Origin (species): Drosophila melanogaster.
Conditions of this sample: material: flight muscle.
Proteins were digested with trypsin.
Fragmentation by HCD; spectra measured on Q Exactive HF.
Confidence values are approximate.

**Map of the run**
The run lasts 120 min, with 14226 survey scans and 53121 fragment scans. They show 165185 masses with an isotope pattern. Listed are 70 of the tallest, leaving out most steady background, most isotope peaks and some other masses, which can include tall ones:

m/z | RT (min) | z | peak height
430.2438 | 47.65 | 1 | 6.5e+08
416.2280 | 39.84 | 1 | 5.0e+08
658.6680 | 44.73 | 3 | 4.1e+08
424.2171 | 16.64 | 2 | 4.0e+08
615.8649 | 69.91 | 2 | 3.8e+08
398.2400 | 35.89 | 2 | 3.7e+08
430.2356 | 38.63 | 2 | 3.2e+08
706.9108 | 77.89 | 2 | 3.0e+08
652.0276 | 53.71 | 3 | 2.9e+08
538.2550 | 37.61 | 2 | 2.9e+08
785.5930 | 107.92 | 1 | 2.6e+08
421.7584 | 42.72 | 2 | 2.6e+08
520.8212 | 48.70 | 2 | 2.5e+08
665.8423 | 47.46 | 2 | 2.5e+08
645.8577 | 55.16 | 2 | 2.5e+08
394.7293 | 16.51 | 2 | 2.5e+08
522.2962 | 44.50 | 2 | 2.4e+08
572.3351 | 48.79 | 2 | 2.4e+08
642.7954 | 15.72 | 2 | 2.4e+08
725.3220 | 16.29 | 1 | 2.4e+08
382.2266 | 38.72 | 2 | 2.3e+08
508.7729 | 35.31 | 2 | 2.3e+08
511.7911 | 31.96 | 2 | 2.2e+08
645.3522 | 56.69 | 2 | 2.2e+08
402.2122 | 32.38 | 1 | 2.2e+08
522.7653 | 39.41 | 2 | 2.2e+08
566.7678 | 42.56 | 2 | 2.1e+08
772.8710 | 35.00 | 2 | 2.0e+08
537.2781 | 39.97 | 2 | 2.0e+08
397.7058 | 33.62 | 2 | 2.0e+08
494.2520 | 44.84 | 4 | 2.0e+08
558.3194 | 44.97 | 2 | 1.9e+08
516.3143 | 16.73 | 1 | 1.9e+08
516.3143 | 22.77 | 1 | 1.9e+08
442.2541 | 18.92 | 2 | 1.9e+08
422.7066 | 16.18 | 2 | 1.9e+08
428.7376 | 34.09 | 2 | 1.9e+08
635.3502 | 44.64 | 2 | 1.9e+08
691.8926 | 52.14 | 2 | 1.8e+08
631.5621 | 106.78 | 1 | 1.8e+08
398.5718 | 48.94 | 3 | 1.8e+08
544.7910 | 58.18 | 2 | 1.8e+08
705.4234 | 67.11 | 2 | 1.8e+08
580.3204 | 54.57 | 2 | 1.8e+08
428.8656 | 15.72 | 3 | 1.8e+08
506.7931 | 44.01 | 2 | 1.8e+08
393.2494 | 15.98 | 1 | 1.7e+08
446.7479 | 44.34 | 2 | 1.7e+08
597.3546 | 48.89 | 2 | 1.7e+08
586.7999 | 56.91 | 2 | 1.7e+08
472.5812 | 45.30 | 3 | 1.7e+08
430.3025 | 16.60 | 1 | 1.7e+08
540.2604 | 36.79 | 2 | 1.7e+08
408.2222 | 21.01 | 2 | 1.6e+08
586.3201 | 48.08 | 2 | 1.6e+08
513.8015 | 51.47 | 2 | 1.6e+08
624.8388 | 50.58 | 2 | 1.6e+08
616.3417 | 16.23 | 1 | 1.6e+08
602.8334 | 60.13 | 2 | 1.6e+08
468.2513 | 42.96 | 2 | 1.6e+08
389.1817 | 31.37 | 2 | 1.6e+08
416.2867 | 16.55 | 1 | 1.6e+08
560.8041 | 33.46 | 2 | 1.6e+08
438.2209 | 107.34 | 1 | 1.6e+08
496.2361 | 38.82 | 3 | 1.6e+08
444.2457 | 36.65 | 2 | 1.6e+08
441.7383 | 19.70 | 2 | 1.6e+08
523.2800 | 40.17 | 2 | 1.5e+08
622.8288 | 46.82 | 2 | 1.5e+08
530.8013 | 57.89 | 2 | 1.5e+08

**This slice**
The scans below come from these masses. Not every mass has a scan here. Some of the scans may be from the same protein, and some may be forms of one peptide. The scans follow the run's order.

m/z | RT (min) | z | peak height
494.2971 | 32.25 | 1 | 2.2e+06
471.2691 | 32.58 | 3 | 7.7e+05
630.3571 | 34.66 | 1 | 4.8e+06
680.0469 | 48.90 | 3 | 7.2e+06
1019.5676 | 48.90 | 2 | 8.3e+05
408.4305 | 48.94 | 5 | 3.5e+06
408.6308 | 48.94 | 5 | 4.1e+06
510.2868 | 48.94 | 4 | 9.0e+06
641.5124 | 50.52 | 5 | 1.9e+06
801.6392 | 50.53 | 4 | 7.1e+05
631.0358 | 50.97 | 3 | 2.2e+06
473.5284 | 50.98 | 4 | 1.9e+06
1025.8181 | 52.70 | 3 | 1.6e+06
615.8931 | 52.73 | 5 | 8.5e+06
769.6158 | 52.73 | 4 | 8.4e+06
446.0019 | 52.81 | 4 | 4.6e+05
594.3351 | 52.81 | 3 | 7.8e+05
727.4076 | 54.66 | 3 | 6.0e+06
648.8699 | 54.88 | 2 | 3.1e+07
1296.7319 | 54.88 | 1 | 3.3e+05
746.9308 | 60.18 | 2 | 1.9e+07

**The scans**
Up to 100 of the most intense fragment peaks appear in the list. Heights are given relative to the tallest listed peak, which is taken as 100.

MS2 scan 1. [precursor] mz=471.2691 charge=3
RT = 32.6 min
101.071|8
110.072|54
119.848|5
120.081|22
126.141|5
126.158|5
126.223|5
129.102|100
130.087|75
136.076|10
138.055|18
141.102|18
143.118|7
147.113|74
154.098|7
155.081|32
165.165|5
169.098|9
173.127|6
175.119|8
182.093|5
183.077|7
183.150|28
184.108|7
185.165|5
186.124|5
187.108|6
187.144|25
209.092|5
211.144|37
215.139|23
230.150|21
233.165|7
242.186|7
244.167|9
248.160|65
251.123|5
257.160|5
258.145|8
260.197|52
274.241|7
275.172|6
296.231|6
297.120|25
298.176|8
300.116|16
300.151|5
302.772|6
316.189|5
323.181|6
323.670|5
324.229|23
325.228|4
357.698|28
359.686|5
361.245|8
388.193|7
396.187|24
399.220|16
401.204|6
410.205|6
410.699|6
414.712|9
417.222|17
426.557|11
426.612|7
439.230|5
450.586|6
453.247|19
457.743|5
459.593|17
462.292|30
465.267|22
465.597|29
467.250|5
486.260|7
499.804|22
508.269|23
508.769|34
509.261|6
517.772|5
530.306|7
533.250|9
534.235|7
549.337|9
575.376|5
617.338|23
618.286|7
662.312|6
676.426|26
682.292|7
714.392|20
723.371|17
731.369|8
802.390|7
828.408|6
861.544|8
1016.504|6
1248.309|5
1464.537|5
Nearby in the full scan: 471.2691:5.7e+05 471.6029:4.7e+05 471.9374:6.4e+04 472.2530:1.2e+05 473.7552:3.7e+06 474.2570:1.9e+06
Rank 1: QADVHK[+57.0215]TITITK
Assignment confidence: 75%
Next best: none
Protein: HL02234p (Vajk3, Q9V3Z9), if the peptide is right
Labelled peaks:
y1-H2O	129.102
y1-NH3	130.087
y1	147.113
y2	248.160
immonium H	110.072
y4	462.292
p-NH3+++	465.597
y6	676.426
b3-H2O	297.120
b4-H2O	396.187
y8++	499.804
p-H2O+++	465.267
y2-H2O	230.150
b5-H2O	533.250
y9++	549.337
int(TIT-H2O)	298.176
a1	101.071
y7	861.544
y3	361.245
b5-NH3	534.235
b2-NH3	183.077
b7-NH3++	410.699
b7-H2O++	410.205
b9-NH3++	517.772
y5	575.376
b2-H2O	182.093
int(TIT)	316.189
b6-H2O++	359.686

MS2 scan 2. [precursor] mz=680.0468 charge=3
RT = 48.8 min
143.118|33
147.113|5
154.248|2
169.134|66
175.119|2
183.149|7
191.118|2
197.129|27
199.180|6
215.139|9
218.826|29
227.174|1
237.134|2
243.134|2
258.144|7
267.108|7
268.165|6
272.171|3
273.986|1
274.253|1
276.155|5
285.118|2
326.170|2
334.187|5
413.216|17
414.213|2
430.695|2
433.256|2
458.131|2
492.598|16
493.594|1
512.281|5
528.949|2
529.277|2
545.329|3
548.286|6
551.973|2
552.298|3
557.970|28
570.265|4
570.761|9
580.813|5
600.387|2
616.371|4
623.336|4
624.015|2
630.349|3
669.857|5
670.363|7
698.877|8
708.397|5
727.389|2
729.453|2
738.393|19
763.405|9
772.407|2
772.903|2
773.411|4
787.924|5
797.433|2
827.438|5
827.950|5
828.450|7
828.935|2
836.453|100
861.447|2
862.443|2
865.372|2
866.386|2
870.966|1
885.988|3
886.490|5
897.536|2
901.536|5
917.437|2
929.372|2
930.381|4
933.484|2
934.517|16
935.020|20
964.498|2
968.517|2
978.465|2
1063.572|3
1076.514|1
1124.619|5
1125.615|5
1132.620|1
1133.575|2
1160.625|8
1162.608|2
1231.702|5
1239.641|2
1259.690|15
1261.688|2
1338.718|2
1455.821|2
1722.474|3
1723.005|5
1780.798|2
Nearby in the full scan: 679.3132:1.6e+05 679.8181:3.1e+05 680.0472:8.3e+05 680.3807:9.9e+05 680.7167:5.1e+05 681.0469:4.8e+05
Rank 1: GIPVPVHVDRPYPVVHEK
Assignment confidence: 99%
Next best: none
Protein: HL02234p (Vajk3, Q9V3Z9)
Labelled peaks:
y14++	836.453
a2	143.118
y16++ isotope	935.020
y12++	738.393
y3	413.216
y16++	934.517
y14-NH3++ isotope	828.450
y2-H2O	258.144
y11++ isotope	670.363
b3	268.165
y2	276.155
y4	512.281
y6	708.397
y14-H2O++	827.438
y9 isotope	1125.615
y13++	787.924
y11++	669.857
int(PVH)	334.187
y14-NH3++	827.950
y9	1124.619
y15++ isotope	886.490
y1	147.113
y15++	885.988
y8	968.517
y11	1338.718
int(VPVH)	433.256
y10	1239.641

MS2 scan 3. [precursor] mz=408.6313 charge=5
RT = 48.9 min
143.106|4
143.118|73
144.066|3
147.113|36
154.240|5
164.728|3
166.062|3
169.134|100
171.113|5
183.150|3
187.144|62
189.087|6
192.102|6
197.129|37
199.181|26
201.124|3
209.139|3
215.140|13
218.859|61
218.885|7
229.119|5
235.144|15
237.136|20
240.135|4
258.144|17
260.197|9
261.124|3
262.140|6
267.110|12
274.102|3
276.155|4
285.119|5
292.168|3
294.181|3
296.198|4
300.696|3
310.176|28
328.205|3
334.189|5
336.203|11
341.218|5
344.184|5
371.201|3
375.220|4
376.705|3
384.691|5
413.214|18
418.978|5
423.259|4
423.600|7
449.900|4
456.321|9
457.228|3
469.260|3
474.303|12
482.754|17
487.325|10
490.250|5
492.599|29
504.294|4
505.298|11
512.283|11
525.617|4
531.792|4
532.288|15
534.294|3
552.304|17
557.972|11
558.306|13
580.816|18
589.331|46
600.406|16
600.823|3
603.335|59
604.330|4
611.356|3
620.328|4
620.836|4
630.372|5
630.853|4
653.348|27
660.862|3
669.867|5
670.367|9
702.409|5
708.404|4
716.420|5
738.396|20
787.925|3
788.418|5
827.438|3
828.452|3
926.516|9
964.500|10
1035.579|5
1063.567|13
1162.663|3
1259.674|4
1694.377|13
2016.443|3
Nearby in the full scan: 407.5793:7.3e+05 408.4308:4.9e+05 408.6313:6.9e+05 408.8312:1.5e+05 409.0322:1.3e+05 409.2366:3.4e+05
Rank 1: GIPVPVHVDRPYPVVHEK selected as M+1
Assignment confidence: 99%
Next best: none
Protein: HL02234p (Vajk3, Q9V3Z9)
Labelled peaks:
a2	143.118
y1	147.113
y12+++	492.599
y12++	738.396
y3	413.214
y2-H2O	258.144
y14+++ isotope	558.306
y14+++	557.972
y4	512.283
int(VHV)	336.203
y11++ isotope	670.367
int(PVH)	334.189
y11++	669.867
b2	171.113
y6	708.404
y2	276.155
y13+++	525.617
y10++	620.328
int(VPV)	296.198
int(PVP)	294.181
y5	611.356
y13++	787.925
int(VDR)	371.201
y11-H2O++	660.862

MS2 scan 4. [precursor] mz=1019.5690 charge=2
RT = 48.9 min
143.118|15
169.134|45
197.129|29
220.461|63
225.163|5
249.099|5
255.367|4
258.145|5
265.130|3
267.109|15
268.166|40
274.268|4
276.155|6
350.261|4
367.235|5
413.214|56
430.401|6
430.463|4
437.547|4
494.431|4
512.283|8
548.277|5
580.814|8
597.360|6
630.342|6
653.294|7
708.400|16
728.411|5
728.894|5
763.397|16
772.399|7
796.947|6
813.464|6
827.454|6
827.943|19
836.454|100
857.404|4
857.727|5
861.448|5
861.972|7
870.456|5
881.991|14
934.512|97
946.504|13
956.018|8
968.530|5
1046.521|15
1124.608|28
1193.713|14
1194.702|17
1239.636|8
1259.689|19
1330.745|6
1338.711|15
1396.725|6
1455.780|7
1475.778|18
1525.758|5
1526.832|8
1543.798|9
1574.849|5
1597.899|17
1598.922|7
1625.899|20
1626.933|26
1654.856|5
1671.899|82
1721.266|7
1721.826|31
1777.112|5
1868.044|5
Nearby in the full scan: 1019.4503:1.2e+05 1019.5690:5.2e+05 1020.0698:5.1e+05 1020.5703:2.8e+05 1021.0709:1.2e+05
Same neutral mass as scan 2, in a different charge state and at about the same time. Shared peaks include scan 2's y4, y6, y8, y9, y10, y11, y14++ and y16++.
Rank 1: GIPVPVHVDRPYPVVHEK
Assignment confidence: 99%
Next best: none
Protein: HL02234p (Vajk3, Q9V3Z9)
Labelled peaks:
y14++	836.454
y16++	934.512
y14	1671.899
y3	413.214
int(PV-CO)	169.134
b3	268.166
int(PV)	197.129
y9	1124.608
b15	1625.899
y14-NH3++	827.943
y12	1475.778
y6	708.400
a2	143.118
y11	1338.711
int(HE)	267.109
b16++	881.991
b17++	946.504
y4	512.283
b14	1526.832
y10	1239.636
b12	1330.745
y2	276.155
y14-H2O++	827.454
b15++	813.464
y8	968.530
b4	367.235
y2-H2O	258.145
y14-NH3	1654.856
y16	1868.044
y13	1574.849
int(HE-H2O)	249.099

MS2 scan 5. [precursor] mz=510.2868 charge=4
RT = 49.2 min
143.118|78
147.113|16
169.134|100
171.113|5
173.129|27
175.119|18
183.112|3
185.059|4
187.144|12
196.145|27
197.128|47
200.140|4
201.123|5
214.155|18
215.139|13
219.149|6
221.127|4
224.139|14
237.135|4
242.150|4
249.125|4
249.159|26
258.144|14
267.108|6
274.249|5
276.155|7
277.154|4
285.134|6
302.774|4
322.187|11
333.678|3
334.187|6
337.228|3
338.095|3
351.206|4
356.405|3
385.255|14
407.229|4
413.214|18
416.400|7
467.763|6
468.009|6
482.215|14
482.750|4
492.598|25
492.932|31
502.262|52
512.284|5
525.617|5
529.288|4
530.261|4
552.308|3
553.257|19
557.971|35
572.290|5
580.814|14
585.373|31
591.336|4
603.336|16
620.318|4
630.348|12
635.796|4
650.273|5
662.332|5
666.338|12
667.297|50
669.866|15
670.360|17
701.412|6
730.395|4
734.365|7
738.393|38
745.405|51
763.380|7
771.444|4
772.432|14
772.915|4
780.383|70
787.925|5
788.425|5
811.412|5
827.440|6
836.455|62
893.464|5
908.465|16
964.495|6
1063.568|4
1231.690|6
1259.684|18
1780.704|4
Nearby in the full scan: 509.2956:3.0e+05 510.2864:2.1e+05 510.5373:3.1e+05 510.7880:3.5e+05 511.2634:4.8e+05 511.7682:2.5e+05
The same neutral mass as scan 2, in a different charge state and at about the same time. The peaks in common include that scan's y1, y2, y3, y4, y11++, y12++, y13++ and y14++.
Rank 1: GIPVPVHVDRPYPVVHEK
Assignment confidence: 99%
Next best: none
Protein: HL02234p (Vajk3, Q9V3Z9)
Labelled peaks:
a2	143.118
y14++	836.455
y12++	738.393
y14+++	557.971
y12+++ isotope	492.932
y12+++	492.598
y3	413.214
y1	147.113
y11++	669.866
y2-H2O	258.144
y2	276.155
y14-H2O++	827.440
y16++++	467.763
int(PVH)	334.187
y13++ isotope	788.425
b2	171.113
y13+++	525.617
y13++	787.925
y4	512.284

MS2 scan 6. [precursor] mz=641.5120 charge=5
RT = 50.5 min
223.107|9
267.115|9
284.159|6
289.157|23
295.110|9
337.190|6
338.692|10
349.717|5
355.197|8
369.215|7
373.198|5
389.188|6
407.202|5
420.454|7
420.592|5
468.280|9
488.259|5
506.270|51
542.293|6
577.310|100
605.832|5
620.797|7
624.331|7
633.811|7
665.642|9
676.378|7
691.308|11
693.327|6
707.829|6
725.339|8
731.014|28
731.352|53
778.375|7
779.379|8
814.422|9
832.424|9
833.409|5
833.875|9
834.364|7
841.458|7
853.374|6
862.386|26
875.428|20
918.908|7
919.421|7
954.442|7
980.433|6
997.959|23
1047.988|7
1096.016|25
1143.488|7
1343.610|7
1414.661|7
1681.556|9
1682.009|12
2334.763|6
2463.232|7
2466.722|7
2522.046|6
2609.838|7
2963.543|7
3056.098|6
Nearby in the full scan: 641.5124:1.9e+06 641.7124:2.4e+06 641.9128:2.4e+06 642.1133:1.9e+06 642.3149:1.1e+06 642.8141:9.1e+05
Rank 1: HAPTVAVSSYPVSAIGHDATVYSDHHGYHK
Assignment confidence: 99%
Next best: none
Protein: HL02234p (Vajk3, Q9V3Z9)
Labelled peaks:
b6	577.310
y20+++ isotope	731.352
b5	506.270
y20+++	731.014
y15++	862.386
y20++	1096.016
y18++	997.959
b6++	289.157
b7++	338.692
b9-H2O	832.424
y14++	833.875
int(PTVAV)	468.280
y18+++	665.642
int(PVSA)	355.197
y12	1414.661
y6	778.375
y17++	954.442
b7	676.378
y9	1143.488
y11	1343.610
int(APTV)	369.215
b4-H2O	389.188
y8	980.433
int(PVS)	284.159
y12++	707.829
y15-H2O++	853.374
b5-H2O	488.259
b4	407.202
b8-H2O++	373.198

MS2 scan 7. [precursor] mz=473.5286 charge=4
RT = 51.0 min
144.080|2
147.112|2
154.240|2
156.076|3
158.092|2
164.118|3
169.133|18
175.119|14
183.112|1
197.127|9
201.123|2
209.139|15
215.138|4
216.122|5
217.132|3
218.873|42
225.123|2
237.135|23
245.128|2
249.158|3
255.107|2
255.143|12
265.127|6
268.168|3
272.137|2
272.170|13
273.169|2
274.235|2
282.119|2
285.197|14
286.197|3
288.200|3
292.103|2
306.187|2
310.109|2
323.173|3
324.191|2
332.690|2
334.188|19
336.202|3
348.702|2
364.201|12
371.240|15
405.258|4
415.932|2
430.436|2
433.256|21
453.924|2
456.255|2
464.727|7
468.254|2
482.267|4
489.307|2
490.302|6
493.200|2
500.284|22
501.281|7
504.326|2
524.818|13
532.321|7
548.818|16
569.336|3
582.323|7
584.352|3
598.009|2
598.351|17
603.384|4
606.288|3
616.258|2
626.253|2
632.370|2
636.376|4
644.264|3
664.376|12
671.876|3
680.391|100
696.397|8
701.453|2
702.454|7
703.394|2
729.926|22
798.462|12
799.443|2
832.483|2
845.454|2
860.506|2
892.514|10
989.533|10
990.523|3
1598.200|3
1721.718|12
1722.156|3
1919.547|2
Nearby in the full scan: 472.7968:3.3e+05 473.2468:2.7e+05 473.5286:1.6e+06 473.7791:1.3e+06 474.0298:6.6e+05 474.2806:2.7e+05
Rank 1: VPVHVPVDRPVPVEVPR
Assignment confidence: 99%
Next best: none
Protein: HL02234p (Vajk3, Q9V3Z9)
Labelled peaks:
y12++	680.391
int(VH)	237.135
y4	500.284
y13++	729.926
b4	433.256
int(PVH)	334.188
a2	169.133
b11++	598.351
b10++	548.818
int(VH-CO)	209.139
y3	371.240
y1	175.119
y9++	524.818
y2	272.170
y14++	798.462
int(PVDRPV)	664.376
y2-NH3	255.143
y8	892.514
b2	197.127
y6	696.397
y10++	582.323
b5	532.321
a4	405.258
y4-H2O	482.267
y12-NH3++	671.876
b4++	217.132
int(VHV)	336.202
y16+++	598.009
int(PVDR)	468.254
y12+++	453.924
y6++	348.702
int(DR)	272.137
a5	504.326
y1-NH3	158.092
b6-H2O++	306.187

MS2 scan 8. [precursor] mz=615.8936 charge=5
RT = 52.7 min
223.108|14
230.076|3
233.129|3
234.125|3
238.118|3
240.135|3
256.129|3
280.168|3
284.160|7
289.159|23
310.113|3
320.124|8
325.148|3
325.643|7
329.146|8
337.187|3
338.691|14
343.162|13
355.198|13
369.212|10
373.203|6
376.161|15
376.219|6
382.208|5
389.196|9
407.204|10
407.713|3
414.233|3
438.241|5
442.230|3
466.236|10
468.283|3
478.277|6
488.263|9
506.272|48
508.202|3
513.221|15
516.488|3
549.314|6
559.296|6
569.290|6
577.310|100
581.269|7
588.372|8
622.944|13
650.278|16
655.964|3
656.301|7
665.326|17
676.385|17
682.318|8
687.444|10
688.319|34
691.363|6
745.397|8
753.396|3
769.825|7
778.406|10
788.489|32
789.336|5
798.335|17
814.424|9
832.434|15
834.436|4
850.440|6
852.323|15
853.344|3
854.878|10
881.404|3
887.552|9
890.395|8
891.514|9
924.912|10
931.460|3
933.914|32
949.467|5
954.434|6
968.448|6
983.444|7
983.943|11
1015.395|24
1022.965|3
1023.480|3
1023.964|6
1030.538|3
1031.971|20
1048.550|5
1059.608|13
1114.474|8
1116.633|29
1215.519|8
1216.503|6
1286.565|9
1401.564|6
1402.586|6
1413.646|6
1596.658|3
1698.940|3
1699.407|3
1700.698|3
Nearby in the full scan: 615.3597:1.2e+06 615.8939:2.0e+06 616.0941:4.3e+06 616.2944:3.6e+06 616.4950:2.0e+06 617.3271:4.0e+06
Against scan 6, the neutral mass is about 128.09 Da lighter. Recurring here: scan 6's b4, b5, b6, b6++, b7 and b7++. Moved by the same mass, divided by the ion's charge: that scan's y6 to 650.278 (y5 here), y9 to 1015.395 (y8 here), y11 to 1215.519 (y10 here), y12 to 1286.565 (y11 here), y14++ to 769.825 (y13++ here).
Rank 1: HAPTVAVSSYPVSAIGHDATVYSDHHGYH
Assignment confidence: 99%
Next best: none
Protein: HL02234p (Vajk3, Q9V3Z9)
Labelled peaks:
b6	577.310
b5	506.272
y19+++	688.319
y17++	933.914
y8	1015.395
b6++	289.159
y19++	1031.971
b7	676.385
y14++	798.335
y5	650.278
y4	513.221
y3	376.161
b9-H2O	832.434
b7++	338.691
y17+++	622.944
int(PVSA)	355.198
y18++ isotope	983.943
y15++	854.878
y17-H2O++	924.912
int(APTV)	369.212
b4	407.204
b5-H2O	488.263
b4-H2O	389.196
y11	1286.565
y9	1114.474
y16++	890.395
y10	1215.519
b8-H2O	745.397
y18++	983.444
y13++	769.825
y18+++ isotope	656.301
y5++	325.643
int(PVS)	284.160
b8-H2O++	373.203
a5	478.277
a6	549.314
b9	850.440
b6-H2O	559.296
b8++	382.208
y14-H2O++	789.336
y18+++	655.964
y19-H2O++	1022.965
y8++	508.202
int(GHD)	310.113
int(PTVAV)	468.283

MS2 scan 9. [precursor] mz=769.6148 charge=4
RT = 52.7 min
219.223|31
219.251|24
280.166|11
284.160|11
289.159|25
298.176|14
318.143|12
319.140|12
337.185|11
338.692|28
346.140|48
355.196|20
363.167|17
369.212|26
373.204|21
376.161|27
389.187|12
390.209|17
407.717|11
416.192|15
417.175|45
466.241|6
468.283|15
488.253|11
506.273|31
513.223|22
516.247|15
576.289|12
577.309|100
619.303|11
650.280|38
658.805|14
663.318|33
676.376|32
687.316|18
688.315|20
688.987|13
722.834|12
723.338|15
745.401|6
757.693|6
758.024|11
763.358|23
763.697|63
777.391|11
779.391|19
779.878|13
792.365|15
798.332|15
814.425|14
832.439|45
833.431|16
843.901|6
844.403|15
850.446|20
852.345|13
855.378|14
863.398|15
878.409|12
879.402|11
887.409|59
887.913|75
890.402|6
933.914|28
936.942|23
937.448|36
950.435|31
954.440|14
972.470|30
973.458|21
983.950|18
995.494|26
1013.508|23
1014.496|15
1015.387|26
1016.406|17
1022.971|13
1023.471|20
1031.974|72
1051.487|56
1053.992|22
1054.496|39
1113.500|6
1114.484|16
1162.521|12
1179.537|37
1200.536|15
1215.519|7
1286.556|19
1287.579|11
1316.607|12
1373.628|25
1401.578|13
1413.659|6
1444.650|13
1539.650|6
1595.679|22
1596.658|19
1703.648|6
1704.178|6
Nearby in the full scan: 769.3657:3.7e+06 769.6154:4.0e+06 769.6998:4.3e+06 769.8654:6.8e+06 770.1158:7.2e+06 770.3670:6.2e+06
The same neutral mass as scan 8, at another charge and at about the same time. Shared peaks include scan 8's y9, y10, y11, y14++, y16++, y17++, y19++ and y19+++.
Rank 1: HAPTVAVSSYPVSAIGHDATVYSDHHGYH
Assignment confidence: 99%
Next best: none
Protein: HL02234p (Vajk3, Q9V3Z9)
Labelled peaks:
b6	577.309
y19++	1031.974
b9-H2O	832.439
y5	650.280
b7	676.376
b5	506.273
b20-H2O++	972.470
b7++	338.692
y17++	933.914
y3	376.161
y8	1015.387
b10-H2O	995.494
int(APTV)	369.212
b6++	289.159
b10	1013.508
y4	513.223
y14	1595.679
b8-H2O++	373.204
b9	850.446
y19+++	688.315
y19-H2O++ isotope	1023.471
int(PVSA)	355.196
y11	1286.556
y9	1114.484
y22++	1200.536
y14++	798.332
int(PTVAV)	468.283
int(PTV)	298.176
y12	1401.578
y7	852.345
y19-H2O++	1022.971
y2	319.140
b4-H2O	389.187
int(PTV-H2O)	280.166
b5-H2O	488.253
int(PVS)	284.160
y10	1215.519
y20++	1113.500
b8-H2O	745.401
y16++	890.402

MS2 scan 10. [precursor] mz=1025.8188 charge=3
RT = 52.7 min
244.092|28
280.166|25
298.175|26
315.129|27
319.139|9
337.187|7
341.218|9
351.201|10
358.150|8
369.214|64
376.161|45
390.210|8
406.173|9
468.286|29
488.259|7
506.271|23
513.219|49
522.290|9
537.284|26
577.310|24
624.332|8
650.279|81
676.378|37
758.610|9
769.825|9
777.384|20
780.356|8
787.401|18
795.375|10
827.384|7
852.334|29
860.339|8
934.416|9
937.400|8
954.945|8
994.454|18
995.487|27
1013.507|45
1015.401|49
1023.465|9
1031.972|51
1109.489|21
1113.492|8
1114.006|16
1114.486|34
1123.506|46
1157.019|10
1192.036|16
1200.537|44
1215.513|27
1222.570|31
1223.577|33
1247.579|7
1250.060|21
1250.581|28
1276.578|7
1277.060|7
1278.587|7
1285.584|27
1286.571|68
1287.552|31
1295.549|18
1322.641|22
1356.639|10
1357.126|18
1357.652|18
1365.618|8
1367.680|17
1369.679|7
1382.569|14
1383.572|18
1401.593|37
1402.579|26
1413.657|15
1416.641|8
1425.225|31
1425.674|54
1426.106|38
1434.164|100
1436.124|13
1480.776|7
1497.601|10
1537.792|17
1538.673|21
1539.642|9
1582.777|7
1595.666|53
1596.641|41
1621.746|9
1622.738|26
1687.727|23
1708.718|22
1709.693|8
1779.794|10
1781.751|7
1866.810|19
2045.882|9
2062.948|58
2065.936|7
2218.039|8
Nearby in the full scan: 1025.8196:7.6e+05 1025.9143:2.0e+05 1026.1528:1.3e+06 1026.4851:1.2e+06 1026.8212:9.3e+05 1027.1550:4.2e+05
The same neutral mass as scan 8, in a different charge state and at about the same time. Recurring here: that scan's y4, y5, y8, y9, y10, y11, y13++ and y19++.
Rank 1: HAPTVAVSSYPVSAIGHDATVYSDHHGYH
Assignment confidence: 99%
Next best: none
Protein: HL02234p (Vajk3, Q9V3Z9)
Labelled peaks:
y27++	1434.164
y5	650.279
y11	1286.571
int(APTV)	369.214
y19	2062.948
y14	1595.666
y19++	1031.972
y8	1015.401
y4	513.219
b10	1013.507
y3	376.161
y22++	1200.537
y12	1401.593
b7	676.378
y9	1114.486
y7	852.334
y10	1215.513
b10-H2O	995.487
y24++	1285.584
int(PTV)	298.175
int(PTV-H2O)	280.166
b6	577.310
b5	506.271
y15	1708.718
y23++	1250.060
y17	1866.810
y12-H2O	1383.572
b14	1367.680
b16	1537.792
y21++	1157.019
y16	1779.794
y13++	769.825
y2	319.139
y3-H2O	358.150
y20++	1113.492
b5-H2O	488.259
y24-H2O++	1276.578
b15	1480.776

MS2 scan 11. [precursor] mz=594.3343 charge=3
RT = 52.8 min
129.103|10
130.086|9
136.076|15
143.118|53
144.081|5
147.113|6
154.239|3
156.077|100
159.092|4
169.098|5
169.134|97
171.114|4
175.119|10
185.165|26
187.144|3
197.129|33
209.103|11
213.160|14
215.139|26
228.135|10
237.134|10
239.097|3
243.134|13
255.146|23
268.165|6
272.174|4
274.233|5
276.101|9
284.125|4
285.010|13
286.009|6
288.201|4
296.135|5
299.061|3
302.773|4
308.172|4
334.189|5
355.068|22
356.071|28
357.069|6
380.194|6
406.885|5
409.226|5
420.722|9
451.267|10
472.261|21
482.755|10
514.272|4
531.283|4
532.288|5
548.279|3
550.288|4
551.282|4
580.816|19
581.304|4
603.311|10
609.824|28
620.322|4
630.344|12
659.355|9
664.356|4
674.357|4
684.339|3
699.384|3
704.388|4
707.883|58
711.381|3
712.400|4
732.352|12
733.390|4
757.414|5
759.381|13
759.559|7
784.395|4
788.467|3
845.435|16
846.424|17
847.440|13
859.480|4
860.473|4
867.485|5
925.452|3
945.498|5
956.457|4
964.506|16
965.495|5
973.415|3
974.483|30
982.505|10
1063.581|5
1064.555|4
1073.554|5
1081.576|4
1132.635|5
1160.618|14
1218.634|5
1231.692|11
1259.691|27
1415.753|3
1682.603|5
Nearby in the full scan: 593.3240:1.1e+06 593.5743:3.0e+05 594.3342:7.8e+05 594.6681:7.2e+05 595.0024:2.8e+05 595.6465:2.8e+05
Relative to scan 5, the neutral mass is about 257.14 Da lighter. Recurring here: that scan's b2. Moved by the same mass, divided by the ion's charge: that scan's y3 to 156.077 (y1 here), y4 to 255.146 (y2 here), y12++ to 609.824 (y10++ here), y13++ to 659.355 (y11++ here), y14++ to 707.883 (y12++ here).
Rank 1: GIPVPVHVDRPYPVVH
Assignment confidence: 99%
Next best: none
Protein: HL02234p (Vajk3, Q9V3Z9)
Labelled peaks:
y1	156.077
y12++	707.883
a2	143.118
y10++	609.824
y2	255.146
y8-H2O	964.506
immonium Y	136.076
y4	451.267
y2-H2O	237.134
y8-H2O++	482.755
y8	982.505
y11++	659.355
b3	268.165
y7	867.485
y8-NH3	965.495
y13++	757.414
y9-H2O	1063.581
y10	1218.634
y9-H2O++	532.288
int(PVH)	334.189
b2	171.114
y9	1081.576
y9-NH3	1064.555
int(PVHVDR)	704.388
int(PVHVD)	548.279
y6	711.381

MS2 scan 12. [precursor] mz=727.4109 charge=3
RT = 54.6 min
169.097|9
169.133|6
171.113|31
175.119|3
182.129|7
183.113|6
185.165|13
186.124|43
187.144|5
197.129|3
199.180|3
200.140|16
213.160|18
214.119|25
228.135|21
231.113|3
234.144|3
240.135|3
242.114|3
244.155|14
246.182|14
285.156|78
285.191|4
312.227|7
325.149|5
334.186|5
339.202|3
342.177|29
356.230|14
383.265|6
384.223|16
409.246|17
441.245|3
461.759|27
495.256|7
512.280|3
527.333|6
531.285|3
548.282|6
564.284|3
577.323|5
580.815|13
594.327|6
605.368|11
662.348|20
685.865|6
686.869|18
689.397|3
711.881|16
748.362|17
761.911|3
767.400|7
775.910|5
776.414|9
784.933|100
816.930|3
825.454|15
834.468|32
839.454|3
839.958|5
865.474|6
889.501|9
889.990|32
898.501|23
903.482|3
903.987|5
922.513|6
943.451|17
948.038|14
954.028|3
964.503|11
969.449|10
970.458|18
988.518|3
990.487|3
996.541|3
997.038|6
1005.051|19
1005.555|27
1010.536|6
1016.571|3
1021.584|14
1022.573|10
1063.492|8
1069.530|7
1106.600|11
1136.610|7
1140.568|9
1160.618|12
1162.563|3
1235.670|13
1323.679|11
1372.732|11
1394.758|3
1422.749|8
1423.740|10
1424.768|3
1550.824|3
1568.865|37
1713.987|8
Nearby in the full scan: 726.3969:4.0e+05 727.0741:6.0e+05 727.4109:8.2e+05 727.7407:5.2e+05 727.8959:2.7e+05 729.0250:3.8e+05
Rank 1: AVNVQVPVHVDRPYPVYVK selected as M+1
Assignment confidence: 99%
Next best: none
Protein: HL02234p (Vajk3, Q9V3Z9)
Labelled peaks:
y13++	784.933
b3	285.156
int(VN-CO)	186.124
y13	1568.865
y14++	834.468
y15-NH3++	889.990
b2	171.113
int(NVQ)	342.177
y17++ isotope	1005.555
int(VN)	214.119
y15++	898.501
int(VQ)	228.135
y17++	1005.051
y11++	686.869
y3	409.246
b4	384.223
int(VQ-CO)	200.140
y14-H2O++	825.454
y16++	948.038
y8	1021.584
y2	246.182
a4	356.230
y10	1235.670
y11	1372.732
y5	605.368
y15-H2O++	889.501
y13-NH3++	776.414
y9	1136.610
b5-NH3	495.256
int(PVHVD)	548.282
y7	865.474
int(VP-CO)	169.133
y17-NH3++ isotope	997.038
b6-NH3	594.327
int(PVH)	334.186
b5	512.280
int(VNVQ)	441.245
int(VP)	197.129
b13-NH3	1394.758
y17-NH3++	996.541
y13-H2O	1550.824

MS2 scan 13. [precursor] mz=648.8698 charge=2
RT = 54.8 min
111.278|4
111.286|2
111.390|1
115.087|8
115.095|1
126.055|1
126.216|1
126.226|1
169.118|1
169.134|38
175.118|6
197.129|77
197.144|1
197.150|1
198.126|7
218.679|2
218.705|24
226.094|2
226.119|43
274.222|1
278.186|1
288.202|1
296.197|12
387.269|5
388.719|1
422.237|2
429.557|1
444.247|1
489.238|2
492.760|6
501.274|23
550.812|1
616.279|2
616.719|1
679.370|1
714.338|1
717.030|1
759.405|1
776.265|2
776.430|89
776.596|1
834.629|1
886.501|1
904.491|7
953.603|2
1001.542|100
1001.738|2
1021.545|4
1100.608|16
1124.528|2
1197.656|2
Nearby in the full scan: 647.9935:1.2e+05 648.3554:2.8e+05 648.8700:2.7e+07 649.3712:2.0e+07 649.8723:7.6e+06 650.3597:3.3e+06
Rank 1: VPVPQPYEVIR
Assignment confidence: 99%
Next best: none
Protein: HL02234p (Vajk3, Q9V3Z9)
Labelled peaks:
y8	1001.542
y6	776.430
b2	197.129
int(PQ)	226.119
a2	169.134
y8++	501.274
y9	1100.608
b3	296.197
y7	904.491
y1	175.118
y8-NH3++	492.760
y3	387.269
y10	1197.656
int(PVPQ)	422.237
y5	679.370
y6-NH3	759.405
b3-H2O	278.186
y9++	550.812
y6++	388.719
y2	288.202

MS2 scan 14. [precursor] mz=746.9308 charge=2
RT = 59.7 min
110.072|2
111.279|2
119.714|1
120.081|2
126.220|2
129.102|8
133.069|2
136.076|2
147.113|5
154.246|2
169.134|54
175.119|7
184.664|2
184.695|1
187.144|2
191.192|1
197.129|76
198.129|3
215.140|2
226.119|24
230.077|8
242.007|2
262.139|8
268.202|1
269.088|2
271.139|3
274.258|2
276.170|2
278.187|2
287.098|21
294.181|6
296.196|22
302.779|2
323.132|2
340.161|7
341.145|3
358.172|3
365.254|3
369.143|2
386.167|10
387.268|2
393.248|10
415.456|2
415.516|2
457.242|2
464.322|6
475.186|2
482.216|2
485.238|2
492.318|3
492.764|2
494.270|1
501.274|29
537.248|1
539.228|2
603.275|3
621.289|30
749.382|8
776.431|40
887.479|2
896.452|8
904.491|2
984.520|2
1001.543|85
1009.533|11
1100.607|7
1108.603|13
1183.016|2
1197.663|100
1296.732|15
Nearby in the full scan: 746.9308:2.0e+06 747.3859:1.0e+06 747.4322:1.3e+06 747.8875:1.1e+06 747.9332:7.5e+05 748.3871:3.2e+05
Relative to scan 13, this peptide measures about 196.12 Da heavier. The peaks in common include that scan's y1, y3, y6, y7, y8, y8++, y9 and y10.
Rank 1: VPVPVPQPYEVIR
Assignment confidence: 99%
Next best: none
Protein: HL02234p (Vajk3, Q9V3Z9)
Labelled peaks:
y10	1197.663
y8	1001.543
b2	197.129
a2	169.134
y6	776.431
y8++	501.274
int(PQ)	226.119
b3	296.196
y11	1296.732
b4	393.248
y9	1100.607
y1	175.119
int(PVP)	294.181
a5	464.322
b5	492.318
a4	365.254
y8-NH3	984.520
y7	904.491
y8-NH3++	492.764
b3-H2O	278.187
y3	387.268
immonium Y	136.076
a3	268.202
Apparently also in the isolation window: DNGVVLFKPFDDK (2+), giving y1 147.113, b2 230.077, y2 262.139, b3 287.098, b4 386.167, b5 485.238, y5 621.289, y6 749.382, y7 896.452, y8 1009.533, y9 1108.603

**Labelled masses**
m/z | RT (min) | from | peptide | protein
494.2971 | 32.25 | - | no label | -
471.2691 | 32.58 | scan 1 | QADVHK[+57.0215]TITITK (uncertain) | Vajk3, if the peptide is right
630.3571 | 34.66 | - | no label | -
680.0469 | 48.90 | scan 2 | GIPVPVHVDRPYPVVHEK | Vajk3
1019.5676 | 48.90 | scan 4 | GIPVPVHVDRPYPVVHEK | Vajk3
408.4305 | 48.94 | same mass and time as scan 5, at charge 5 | GIPVPVHVDRPYPVVHEK | Vajk3
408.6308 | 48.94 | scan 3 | GIPVPVHVDRPYPVVHEK selected as M+1 | Vajk3
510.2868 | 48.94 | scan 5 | GIPVPVHVDRPYPVVHEK | Vajk3
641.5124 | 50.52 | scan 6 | HAPTVAVSSYPVSAIGHDATVYSDHHGYHK | Vajk3
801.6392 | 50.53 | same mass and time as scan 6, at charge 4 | HAPTVAVSSYPVSAIGHDATVYSDHHGYHK | Vajk3
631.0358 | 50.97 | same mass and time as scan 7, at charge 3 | VPVHVPVDRPVPVEVPR | Vajk3
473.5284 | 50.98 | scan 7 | VPVHVPVDRPVPVEVPR | Vajk3
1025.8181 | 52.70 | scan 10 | HAPTVAVSSYPVSAIGHDATVYSDHHGYH | Vajk3
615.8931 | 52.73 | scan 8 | HAPTVAVSSYPVSAIGHDATVYSDHHGYH | Vajk3
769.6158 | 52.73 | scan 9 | HAPTVAVSSYPVSAIGHDATVYSDHHGYH | Vajk3
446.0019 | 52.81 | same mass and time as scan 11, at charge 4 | GIPVPVHVDRPYPVVH | Vajk3
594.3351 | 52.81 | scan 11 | GIPVPVHVDRPYPVVH | Vajk3
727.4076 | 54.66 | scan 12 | AVNVQVPVHVDRPYPVYVK selected as M+1 | Vajk3
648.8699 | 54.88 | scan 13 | VPVPQPYEVIR | Vajk3
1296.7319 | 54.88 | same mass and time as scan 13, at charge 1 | VPVPQPYEVIR | Vajk3
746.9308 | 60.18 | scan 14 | VPVPVPQPYEVIR | Vajk3

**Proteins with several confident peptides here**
- Scans 2, 3, 4, 5, 6, 7, 8, 9, 10, 11, 12, 13 and 14: 8 peptides of HL02234p (Vajk3, Q9V3Z9). These scans cover residues 123-140, 148-158, 170-182, 186-202, 219-237 and 248-277 of its 277 residues. Scan 1 may belong here too.